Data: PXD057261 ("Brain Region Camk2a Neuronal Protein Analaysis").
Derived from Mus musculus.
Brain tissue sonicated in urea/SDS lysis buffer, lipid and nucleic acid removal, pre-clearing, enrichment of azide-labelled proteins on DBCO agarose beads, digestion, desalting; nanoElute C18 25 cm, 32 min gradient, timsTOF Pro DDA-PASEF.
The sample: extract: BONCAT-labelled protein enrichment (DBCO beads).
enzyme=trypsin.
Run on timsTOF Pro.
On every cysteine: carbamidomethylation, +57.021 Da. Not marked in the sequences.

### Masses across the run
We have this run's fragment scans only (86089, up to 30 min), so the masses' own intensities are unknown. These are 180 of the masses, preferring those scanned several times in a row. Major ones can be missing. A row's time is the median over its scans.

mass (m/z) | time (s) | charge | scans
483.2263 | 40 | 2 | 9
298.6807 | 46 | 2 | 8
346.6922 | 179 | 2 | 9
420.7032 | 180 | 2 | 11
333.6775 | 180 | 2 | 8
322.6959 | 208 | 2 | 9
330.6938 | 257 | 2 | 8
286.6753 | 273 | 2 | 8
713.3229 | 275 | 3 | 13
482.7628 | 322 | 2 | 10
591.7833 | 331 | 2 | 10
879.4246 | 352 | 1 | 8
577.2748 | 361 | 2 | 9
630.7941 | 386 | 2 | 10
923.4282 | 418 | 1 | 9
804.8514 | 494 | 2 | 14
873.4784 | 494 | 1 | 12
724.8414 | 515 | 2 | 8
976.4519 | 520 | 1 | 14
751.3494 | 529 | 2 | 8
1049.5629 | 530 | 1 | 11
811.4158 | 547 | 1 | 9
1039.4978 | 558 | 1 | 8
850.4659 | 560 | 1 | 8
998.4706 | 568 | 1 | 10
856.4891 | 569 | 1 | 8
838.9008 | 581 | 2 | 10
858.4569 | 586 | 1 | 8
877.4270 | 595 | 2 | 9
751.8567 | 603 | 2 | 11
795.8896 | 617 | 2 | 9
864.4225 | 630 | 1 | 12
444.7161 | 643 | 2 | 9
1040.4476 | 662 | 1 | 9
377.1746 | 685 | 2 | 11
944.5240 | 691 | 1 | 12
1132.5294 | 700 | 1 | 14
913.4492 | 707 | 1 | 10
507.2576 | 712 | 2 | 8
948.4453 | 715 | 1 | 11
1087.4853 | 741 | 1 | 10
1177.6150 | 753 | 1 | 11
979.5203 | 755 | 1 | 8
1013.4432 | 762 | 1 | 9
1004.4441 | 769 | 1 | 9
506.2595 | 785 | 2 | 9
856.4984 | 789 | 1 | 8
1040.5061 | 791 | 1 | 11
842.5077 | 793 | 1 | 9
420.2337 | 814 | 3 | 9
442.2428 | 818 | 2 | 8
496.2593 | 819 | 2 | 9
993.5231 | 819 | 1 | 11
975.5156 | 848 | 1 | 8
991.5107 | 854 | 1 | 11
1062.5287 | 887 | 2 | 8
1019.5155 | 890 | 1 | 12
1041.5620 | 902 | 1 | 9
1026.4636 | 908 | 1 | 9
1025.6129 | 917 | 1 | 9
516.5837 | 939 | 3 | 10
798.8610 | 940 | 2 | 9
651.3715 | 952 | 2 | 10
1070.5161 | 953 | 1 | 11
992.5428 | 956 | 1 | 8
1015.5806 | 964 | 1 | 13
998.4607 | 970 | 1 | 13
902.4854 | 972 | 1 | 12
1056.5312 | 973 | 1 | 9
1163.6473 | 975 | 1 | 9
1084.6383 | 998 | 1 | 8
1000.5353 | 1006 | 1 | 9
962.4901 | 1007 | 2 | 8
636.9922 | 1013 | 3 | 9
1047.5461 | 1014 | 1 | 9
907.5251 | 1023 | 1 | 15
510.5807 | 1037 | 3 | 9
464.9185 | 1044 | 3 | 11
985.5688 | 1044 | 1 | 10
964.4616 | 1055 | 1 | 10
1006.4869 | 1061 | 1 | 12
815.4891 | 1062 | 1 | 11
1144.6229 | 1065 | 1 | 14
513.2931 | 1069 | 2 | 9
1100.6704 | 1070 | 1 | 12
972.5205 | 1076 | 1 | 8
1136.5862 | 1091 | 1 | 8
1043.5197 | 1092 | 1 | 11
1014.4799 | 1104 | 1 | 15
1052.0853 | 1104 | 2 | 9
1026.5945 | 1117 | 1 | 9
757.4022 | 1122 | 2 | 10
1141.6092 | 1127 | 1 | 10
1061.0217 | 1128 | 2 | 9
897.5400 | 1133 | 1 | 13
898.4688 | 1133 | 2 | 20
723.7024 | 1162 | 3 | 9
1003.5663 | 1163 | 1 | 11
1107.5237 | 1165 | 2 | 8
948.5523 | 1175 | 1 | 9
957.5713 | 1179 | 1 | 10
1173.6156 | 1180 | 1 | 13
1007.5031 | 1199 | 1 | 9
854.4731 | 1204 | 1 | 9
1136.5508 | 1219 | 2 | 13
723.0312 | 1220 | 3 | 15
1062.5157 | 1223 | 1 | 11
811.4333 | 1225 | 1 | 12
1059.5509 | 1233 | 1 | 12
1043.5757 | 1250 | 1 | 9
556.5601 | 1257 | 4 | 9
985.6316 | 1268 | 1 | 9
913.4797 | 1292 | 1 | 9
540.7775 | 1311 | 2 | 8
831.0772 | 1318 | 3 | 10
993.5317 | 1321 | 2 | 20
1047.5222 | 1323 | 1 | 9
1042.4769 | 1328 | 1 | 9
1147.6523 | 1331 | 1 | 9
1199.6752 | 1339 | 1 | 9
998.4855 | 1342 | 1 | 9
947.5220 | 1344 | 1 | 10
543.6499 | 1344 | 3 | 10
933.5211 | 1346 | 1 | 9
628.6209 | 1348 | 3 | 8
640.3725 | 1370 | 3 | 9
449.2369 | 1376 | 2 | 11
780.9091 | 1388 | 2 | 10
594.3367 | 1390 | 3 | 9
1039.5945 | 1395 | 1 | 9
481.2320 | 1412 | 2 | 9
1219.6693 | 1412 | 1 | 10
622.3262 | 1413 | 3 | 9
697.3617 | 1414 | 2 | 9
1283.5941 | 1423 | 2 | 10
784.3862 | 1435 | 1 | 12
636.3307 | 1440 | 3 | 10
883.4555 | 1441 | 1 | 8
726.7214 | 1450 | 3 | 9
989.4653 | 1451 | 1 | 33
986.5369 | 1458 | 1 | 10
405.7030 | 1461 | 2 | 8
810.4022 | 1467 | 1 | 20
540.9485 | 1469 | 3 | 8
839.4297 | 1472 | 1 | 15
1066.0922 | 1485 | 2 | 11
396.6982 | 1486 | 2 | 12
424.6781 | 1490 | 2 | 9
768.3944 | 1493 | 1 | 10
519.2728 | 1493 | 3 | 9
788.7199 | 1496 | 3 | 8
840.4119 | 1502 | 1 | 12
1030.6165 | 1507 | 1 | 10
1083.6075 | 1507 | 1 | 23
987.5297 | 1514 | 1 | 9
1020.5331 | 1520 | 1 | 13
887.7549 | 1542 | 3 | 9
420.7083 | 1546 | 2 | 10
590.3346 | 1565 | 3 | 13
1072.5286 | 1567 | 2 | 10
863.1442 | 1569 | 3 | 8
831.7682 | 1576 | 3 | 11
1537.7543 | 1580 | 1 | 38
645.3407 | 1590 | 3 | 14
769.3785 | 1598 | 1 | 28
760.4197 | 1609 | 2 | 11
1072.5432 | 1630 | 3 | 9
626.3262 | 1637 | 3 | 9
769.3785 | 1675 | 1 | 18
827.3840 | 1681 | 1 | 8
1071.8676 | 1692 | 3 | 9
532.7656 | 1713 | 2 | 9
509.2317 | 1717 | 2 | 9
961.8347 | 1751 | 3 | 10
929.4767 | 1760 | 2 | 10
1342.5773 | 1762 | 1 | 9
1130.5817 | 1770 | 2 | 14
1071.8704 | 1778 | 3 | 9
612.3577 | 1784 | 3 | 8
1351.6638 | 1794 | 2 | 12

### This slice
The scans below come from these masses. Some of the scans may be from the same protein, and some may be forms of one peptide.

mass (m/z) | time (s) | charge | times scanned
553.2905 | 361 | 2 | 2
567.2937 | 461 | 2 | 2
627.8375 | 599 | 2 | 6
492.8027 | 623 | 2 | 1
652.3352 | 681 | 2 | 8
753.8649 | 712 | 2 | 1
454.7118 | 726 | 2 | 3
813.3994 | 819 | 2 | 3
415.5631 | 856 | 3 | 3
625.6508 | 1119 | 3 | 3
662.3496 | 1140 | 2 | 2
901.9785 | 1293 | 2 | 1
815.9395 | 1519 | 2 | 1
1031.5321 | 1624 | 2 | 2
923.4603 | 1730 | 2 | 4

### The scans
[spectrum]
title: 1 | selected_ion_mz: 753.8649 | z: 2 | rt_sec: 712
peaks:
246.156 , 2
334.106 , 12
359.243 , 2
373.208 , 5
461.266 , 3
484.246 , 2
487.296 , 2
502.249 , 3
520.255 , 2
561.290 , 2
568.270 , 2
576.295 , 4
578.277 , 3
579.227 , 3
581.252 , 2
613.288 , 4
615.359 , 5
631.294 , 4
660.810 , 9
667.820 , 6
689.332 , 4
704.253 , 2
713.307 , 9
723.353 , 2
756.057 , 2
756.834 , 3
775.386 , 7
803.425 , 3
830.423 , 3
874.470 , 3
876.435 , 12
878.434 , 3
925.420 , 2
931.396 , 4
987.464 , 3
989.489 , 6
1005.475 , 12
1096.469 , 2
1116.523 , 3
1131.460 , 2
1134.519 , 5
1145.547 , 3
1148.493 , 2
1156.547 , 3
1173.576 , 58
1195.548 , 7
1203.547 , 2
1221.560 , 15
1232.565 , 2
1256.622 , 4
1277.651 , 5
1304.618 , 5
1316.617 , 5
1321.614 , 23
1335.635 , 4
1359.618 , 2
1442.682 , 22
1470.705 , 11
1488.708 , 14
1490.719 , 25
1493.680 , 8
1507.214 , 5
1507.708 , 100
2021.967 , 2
Proposed peptide: ATLSEETCQQLAR [0.99]
Ion assignments: y2+ 246.156 | y3+ 359.243 | b4+ 373.208 | b5-H2O+ 484.246 | y4+ 487.296 | b5+ 502.249 | b6-H2O+ 613.288 | y5+ 615.359 | b6+ 631.294 | y11++ 667.820 | y6+ 775.386 | y7+ 876.435 | y8-H2O+ 987.464 | y8+ 1005.475 | y9-H2O+ 1116.523 | b10-NH3+ 1131.460 | y9+ 1134.519 | b10+ 1148.493 | y10-H2O+ 1203.547 | y10+ 1221.560 | y11-H2O+ 1316.617

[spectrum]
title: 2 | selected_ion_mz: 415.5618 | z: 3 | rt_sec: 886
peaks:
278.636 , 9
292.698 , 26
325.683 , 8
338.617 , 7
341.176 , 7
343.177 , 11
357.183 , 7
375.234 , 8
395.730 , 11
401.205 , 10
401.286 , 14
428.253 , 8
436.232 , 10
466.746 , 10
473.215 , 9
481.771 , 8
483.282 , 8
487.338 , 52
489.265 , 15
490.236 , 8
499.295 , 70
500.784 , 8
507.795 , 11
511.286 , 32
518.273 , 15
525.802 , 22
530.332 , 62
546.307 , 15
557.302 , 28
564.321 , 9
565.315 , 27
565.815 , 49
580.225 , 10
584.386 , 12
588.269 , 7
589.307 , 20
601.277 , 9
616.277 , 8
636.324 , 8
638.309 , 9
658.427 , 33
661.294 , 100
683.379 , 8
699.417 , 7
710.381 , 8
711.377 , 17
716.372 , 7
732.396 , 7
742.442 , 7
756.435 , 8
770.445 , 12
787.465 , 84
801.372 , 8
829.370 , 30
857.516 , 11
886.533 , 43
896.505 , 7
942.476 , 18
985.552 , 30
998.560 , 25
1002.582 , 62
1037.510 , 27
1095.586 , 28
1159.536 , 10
Proposed peptide: (+27.99)-DVFRDPALKR [0.70]
Ion assignments: y5++ 292.698 | y4+ 487.338 | int. VFRD 518.273 | y5+ 584.386 | b5+ 661.294 | y6+ 699.417 | b7+ 829.370 | b8+ 942.476 | y8-NH3+ 985.552 | y8+ 1002.582

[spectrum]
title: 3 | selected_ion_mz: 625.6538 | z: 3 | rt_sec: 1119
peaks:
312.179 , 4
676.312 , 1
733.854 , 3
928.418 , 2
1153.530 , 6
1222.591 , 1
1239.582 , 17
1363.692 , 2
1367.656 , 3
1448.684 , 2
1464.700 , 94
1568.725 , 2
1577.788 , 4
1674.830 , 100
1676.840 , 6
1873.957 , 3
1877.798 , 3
Proposed peptide: SIPIPQPFRPADEDHR [0.90]
Ion assignments: y2+ 312.179 | y10+ 1239.582 | y11+ 1367.656 | y12+ 1464.700 | y13+ 1577.788 | y14+ 1674.830

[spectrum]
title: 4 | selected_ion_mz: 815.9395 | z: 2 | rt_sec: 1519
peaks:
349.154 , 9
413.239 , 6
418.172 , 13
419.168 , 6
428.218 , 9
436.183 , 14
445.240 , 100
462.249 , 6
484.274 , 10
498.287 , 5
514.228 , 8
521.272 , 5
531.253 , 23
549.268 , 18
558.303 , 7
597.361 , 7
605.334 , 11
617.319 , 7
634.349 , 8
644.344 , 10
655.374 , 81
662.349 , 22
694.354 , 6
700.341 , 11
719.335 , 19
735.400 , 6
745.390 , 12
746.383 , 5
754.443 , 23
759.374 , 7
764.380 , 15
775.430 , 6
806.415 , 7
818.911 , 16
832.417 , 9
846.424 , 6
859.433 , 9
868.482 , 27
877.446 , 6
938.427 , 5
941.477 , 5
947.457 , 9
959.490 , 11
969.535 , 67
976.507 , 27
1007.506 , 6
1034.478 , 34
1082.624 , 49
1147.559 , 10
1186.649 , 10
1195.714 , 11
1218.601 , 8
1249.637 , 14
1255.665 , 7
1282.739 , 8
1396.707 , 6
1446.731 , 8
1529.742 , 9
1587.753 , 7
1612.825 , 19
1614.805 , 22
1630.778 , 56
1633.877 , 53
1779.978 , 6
Proposed peptide: SNFSLLTNVPIPSNK [0.99]
Ion assignments: b3+ 349.154 | b4-H2O+ 418.172 | y4-NH3+ 428.218 | b4+ 436.183 | y4+ 445.240 | a5+ 521.272 | b5-H2O+ 531.253 | b5+ 549.268 | b6-H2O+ 644.344 | y6+ 655.374 | b6+ 662.349 | b7-H2O+ 745.390 | b7-NH3+ 746.383 | y7+ 754.443 | b8-H2O+ 859.433 | y8+ 868.482 | b8+ 877.446 | b9-NH3+ 959.490 | y9+ 969.535 | b9+ 976.507 | y10+ 1082.624 | b11+ 1186.649 | y11+ 1195.714 | y12+ 1282.739

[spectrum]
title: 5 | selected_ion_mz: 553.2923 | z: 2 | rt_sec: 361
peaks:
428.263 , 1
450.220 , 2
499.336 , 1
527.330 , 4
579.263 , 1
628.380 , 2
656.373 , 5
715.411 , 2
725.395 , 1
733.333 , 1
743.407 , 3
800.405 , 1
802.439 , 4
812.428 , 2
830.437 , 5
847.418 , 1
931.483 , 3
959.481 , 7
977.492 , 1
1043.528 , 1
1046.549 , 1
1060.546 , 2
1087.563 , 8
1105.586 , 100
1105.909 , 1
Proposed peptide: RATVVESSEK [0.99]
Ion assignments: b4+ 428.263 | y4+ 450.220 | a5+ 499.336 | b5+ 527.330 | y5+ 579.263 | a6+ 628.380 | b6+ 656.373 | a7+ 715.411 | b7-H2O+ 725.395 | b7+ 743.407 | a8+ 802.439 | b8-H2O+ 812.428 | b8+ 830.437 | y9-H2O+ 931.483 | b9+ 959.481 | prec+ 1105.586

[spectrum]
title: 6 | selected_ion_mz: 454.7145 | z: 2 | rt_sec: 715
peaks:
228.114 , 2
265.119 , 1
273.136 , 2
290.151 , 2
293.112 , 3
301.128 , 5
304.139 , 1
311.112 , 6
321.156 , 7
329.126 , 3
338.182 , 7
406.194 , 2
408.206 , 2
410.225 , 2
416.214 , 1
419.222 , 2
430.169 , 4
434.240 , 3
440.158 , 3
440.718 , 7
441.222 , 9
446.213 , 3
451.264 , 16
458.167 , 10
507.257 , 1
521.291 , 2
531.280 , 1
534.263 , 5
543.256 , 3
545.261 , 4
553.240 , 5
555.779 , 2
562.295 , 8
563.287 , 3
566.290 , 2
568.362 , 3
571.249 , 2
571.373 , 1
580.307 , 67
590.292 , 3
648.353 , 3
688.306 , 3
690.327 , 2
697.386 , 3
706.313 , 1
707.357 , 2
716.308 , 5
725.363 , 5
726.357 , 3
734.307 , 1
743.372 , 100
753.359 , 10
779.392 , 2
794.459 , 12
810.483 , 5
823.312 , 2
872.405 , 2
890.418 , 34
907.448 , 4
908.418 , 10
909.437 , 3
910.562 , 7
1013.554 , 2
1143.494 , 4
Proposed peptide: T(-18.01)MNEIYR [0.85]
Ion assignments: a3+ 301.128 | b3-H2O+ 311.112 | y2-NH3+ 321.156 | b3+ 329.126 | y2+ 338.182 | int. EIY 406.194 | y3-NH3+ 434.240 | b4-H2O+ 440.158 | y3+ 451.264 | b4+ 458.167 | a5+ 543.256 | b5-H2O+ 553.240 | y4-H2O+ 562.295 | y4-NH3+ 563.287 | b5+ 571.249 | y4+ 580.307 | b6-H2O+ 716.308 | b6+ 734.307

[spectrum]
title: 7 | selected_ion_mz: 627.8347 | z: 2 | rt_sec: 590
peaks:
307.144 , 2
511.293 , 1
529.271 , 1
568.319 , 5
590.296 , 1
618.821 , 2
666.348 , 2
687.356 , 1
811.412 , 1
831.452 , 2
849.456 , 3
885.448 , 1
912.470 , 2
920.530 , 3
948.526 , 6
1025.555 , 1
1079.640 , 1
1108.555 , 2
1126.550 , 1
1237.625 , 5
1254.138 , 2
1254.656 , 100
Proposed peptide: RSPLGGPPSVCK [0.99]
Ion assignments: y2+ 307.144 | b5+ 511.293 | b6+ 568.319 | y5+ 590.296 | b9-H2O+ 831.452 | b9+ 849.456 | a10+ 920.530 | b10+ 948.526 | b11+ 1108.555 | prec+ 1254.656

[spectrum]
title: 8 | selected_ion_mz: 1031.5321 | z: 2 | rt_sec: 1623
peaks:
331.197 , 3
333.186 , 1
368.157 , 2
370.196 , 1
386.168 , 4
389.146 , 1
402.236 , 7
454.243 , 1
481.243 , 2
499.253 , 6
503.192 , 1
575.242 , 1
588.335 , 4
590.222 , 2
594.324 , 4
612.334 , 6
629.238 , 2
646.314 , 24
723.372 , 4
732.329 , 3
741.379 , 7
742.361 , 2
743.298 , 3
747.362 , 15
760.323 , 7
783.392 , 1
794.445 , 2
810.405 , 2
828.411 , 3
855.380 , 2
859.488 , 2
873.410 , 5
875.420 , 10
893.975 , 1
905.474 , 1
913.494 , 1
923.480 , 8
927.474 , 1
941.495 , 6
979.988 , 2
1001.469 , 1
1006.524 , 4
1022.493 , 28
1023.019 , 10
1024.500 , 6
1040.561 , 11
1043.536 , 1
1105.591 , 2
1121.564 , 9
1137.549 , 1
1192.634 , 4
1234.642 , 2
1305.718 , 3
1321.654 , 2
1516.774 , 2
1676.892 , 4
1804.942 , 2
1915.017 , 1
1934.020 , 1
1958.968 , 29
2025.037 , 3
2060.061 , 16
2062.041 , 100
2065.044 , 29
Proposed peptide: EQQLLESLVFQTPTDASR [0.99]
Ion assignments: y3+ 333.186 | b3-H2O+ 368.157 | b3+ 386.168 | b4-H2O+ 481.243 | b4+ 499.253 | b5-H2O+ 594.324 | b5+ 612.334 | y6+ 646.314 | b6-H2O+ 723.372 | b6+ 741.379 | y7+ 747.362 | b7-H2O+ 810.405 | b7+ 828.411 | y8+ 875.420 | y16-H2O++ 893.975 | a8+ 913.494 | b8-H2O+ 923.480 | b8+ 941.495 | y9+ 1022.493 | prec-NH3++ 1023.019 | b9+ 1040.561 | y10+ 1121.564 | y11+ 1234.642 | y15+ 1676.892 | y16+ 1804.942 | prec+ 2062.041

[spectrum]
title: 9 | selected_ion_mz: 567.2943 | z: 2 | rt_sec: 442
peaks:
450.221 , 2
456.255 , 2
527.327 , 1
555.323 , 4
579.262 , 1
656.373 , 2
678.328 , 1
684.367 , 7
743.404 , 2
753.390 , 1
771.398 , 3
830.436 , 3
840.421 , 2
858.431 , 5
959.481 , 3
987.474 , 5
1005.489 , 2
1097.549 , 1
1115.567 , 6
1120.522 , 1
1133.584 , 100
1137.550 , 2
Compared with scan 5, the neutral mass is about 28.00 Da heavier. The peaks in common include scan 5's y4+ and y5+. Shifted by that mass: scan 5's b4+ to 456.255, b5+ to 555.323, b6+ to 684.367, b7+ to 771.398, b8+ to 858.431.
Proposed peptide: (+27.99)-RATVVESSEK [0.55]; alternatively RAT(+27.99)VVESSEK [0.15]
Localization is not certain.
Ion assignments, taking the likeliest candidate: y4+ 450.221 | b4+ 456.255 | a5+ 527.327 | b5+ 555.323 | y5+ 579.262 | a6+ 656.373 | y6+ 678.328 | b6+ 684.367 | a7+ 743.404 | b7-H2O+ 753.390 | b7+ 771.398 | a8+ 830.436 | b8-H2O+ 840.421 | b8+ 858.431 | a9+ 959.481 | b9+ 987.474 | prec+ 1133.584

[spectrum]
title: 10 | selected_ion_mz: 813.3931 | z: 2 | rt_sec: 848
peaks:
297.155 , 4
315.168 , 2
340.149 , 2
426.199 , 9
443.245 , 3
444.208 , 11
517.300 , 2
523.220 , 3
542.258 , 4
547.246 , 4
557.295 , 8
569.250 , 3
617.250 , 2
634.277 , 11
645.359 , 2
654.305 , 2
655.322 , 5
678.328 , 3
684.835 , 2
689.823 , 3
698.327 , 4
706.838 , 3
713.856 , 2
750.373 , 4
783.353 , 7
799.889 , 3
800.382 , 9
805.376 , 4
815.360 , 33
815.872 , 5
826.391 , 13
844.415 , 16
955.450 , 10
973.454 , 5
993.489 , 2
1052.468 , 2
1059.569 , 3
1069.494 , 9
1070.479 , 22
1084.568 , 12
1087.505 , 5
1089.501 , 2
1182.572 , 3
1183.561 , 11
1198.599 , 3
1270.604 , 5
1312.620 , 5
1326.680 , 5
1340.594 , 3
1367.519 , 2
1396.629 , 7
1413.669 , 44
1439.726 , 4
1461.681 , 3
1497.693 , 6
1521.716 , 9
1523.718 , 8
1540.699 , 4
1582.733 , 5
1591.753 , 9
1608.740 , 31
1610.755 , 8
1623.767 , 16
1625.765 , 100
Proposed peptide: no peptide assigned

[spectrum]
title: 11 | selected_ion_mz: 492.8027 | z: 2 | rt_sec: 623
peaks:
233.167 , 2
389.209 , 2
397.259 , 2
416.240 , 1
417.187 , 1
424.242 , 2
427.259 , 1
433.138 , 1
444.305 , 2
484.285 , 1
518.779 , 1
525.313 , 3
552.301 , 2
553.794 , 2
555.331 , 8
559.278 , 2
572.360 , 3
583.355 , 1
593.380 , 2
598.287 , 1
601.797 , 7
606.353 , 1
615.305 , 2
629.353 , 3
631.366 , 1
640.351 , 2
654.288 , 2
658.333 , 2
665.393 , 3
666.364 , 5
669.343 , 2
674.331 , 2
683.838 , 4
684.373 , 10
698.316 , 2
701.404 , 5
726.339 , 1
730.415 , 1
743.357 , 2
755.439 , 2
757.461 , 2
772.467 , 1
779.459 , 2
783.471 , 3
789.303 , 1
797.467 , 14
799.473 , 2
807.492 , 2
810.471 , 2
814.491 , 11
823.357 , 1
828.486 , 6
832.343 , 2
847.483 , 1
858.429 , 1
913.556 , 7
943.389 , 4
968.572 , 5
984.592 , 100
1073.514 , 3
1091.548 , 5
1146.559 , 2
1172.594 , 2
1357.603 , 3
Proposed peptide: AVLEQLRR [0.99]
Ion assignments: y3+ 444.305 | prec-NH3++ 484.285 | y4-NH3+ 555.331 | y4+ 572.360 | y5-NH3+ 684.373 | y5+ 701.404 | y6-NH3+ 797.467 | b7+ 810.471 | y6+ 814.491 | y7+ 913.556 | prec+ 984.592

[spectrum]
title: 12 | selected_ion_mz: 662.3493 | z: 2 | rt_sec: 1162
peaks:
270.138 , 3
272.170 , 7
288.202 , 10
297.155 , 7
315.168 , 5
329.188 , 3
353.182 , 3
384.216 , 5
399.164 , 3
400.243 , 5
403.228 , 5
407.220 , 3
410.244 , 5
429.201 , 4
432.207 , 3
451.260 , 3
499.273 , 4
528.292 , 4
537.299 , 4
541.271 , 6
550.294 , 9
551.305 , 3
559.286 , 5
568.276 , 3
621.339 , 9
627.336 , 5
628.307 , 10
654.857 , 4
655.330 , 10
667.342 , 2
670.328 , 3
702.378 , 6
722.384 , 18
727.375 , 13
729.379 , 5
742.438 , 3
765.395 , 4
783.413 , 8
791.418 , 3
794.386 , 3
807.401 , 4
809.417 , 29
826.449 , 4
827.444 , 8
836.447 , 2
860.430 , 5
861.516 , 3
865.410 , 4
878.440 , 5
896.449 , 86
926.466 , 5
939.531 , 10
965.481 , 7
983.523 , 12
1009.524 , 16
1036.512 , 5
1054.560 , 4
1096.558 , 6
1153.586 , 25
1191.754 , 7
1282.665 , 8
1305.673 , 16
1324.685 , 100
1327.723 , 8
Proposed peptide: AVGSISSTAFDIR [0.99]
Ion assignments: y2+ 288.202 | b4-H2O+ 297.155 | b4+ 315.168 | y6-NH3++ 353.182 | y3+ 403.228 | b5-H2O+ 410.244 | y4+ 550.294 | y5+ 621.339 | y6+ 722.384 | y7-H2O+ 791.418 | y7+ 809.417 | y8-H2O+ 878.440 | y8+ 896.449 | y9+ 1009.524 | b11+ 1036.512 | y10+ 1096.558 | y11+ 1153.586

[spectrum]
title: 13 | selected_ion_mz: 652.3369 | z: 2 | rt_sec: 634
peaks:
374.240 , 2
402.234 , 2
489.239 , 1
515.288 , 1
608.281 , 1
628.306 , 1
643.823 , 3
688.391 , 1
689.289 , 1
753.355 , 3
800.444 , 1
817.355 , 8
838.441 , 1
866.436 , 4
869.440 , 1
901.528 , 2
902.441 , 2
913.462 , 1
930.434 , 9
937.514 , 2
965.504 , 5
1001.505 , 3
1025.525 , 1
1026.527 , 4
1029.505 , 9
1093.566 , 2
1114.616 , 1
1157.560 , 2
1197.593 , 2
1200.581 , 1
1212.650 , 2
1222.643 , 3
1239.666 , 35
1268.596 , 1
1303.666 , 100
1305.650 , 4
Proposed peptide: (+42.01)-M(+15.99)VDREQLVQK [0.99]
Ion assignments: y3+ 374.240 | prec-NH3++ 643.823 | b5+ 689.289 | b6-CH4SO+ 753.355 | b6+ 817.355 | b7-CH4SO+ 866.436 | a7+ 902.441 | b7+ 930.434 | b8-CH4SO+ 965.504 | a8+ 1001.505 | b8+ 1029.505 | b9-CH4SO+ 1093.566 | y9+ 1114.616 | b9+ 1157.560 | prec+ 1303.666

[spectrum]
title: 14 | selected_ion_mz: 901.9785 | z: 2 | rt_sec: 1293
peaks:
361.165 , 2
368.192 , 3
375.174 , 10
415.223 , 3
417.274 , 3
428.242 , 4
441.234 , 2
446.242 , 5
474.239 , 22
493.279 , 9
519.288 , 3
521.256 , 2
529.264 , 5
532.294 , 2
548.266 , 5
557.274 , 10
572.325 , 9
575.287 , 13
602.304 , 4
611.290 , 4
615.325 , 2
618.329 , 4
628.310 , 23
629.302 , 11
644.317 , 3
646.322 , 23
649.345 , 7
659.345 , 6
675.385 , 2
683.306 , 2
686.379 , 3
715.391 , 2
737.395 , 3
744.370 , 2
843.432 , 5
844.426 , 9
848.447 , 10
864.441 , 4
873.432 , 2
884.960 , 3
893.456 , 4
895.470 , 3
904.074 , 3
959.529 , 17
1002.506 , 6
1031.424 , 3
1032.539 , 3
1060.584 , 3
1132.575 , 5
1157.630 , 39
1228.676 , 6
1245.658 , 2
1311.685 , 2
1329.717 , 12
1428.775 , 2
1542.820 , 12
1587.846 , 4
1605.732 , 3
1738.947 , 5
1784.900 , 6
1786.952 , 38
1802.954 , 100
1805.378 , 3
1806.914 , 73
Proposed peptide: M(+15.99)LNVTAPTPQQLQAFK [0.99]
Ion assignments: b3+ 375.174 | a4+ 446.242 | b4+ 474.239 | y4+ 493.279 | b5-H2O+ 557.274 | b5+ 575.287 | a6+ 618.329 | b6-H2O+ 628.310 | b6-NH3+ 629.302 | b6+ 646.322 | b8+ 844.426 | prec-NH3++ 893.456 | y8+ 959.529 | y9+ 1060.584 | y10+ 1157.630 | y11+ 1228.676 | y12-H2O+ 1311.685 | y12+ 1329.717 | y13+ 1428.775 | y14+ 1542.820 | prec+ 1802.954

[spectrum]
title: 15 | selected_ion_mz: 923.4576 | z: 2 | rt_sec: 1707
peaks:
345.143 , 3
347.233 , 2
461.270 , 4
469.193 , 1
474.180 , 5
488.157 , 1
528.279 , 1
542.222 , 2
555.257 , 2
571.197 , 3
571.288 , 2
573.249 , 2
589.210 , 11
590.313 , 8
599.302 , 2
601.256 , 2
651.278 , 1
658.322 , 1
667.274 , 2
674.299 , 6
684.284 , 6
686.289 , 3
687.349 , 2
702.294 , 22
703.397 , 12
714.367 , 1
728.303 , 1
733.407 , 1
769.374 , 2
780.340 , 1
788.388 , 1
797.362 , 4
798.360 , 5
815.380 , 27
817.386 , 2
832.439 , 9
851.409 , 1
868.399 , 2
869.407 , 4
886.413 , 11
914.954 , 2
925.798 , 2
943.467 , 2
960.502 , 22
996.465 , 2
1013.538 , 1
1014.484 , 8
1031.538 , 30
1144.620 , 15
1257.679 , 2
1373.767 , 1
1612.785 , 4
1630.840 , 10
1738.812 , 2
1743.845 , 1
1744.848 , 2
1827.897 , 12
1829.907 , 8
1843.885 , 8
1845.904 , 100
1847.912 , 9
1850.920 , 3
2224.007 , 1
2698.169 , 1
Proposed peptide: TDQEDLLAQELENLSK [0.99]
Ion assignments: b3+ 345.143 | y3+ 347.233 | y4+ 461.270 | b4+ 474.180 | b5-H2O+ 571.197 | b5+ 589.210 | y5+ 590.313 | a6+ 674.299 | b6-H2O+ 684.284 | b6+ 702.294 | y6+ 703.397 | b7-H2O+ 797.362 | b7-NH3+ 798.360 | b7+ 815.380 | y7+ 832.439 | b8-H2O+ 868.399 | b8+ 886.413 | prec-NH3++ 914.954 | y8-NH3+ 943.467 | y8+ 960.502 | b9-H2O+ 996.465 | y9-H2O+ 1013.538 | b9+ 1014.484 | y9+ 1031.538 | y10+ 1144.620 | b14+ 1612.785 | y15+ 1744.848 | prec+ 1845.904

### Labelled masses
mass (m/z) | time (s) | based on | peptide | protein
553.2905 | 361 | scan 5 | RATVVESSEK | Ywhag
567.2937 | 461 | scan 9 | (+27.99)-RATVVESSEK (uncertain) | Ywhag, if the peptide is right
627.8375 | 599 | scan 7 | RSPLGGPPSVCK | Pde4a
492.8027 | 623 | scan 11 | AVLEQLRR | Stau1
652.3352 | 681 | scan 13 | (+42.01)-M(+15.99)VDREQLVQK | Ywhag
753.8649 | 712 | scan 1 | ATLSEETCQQLAR | Pde4a
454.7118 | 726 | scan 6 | T(-18.01)MNEIYR | Cluh
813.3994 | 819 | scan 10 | unknown | -
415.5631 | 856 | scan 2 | (+27.99)-DVFRDPALKR (uncertain) | Rpl27, if the peptide is right
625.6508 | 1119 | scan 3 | SIPIPQPFRPADEDHR | Braf
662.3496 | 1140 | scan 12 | AVGSISSTAFDIR | Cluh
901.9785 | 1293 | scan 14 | M(+15.99)LNVTAPTPQQLQAFK | Braf
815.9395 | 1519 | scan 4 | SNFSLLTNVPIPSNK | Pde4a
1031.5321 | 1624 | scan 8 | EQQLLESLVFQTPTDASR | Braf
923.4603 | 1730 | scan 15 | TDQEDLLAQELENLSK | Pde4a

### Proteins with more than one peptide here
- Scans 1, 4, 7 and 15: 4 peptides of 3',5'-cyclic-AMP phosphodiesterase 4A (Pde4a, O89084). These scans cover residues 188-227 and 345-360 of its 844 residues.
- Scans 3, 8 and 14: 3 peptides of Serine/threonine-protein kinase B-raf (Braf, P28028). These scans cover residues 113-130, 322-337 and 469-484 of its 751 residues.
- Scans 5 and 13: 2 peptides of 14-3-3 protein gamma (Ywhag, P61982). These scans cover residues 1-10 and 143-152 of its 247 residues. Scan 9 may belong here too.
- Scans 6 and 12: 2 peptides of Clustered mitochondria protein homolog (Cluh, Q5SW19). These scans cover residues 706-718 and 1209-1215 of its 1315 residues.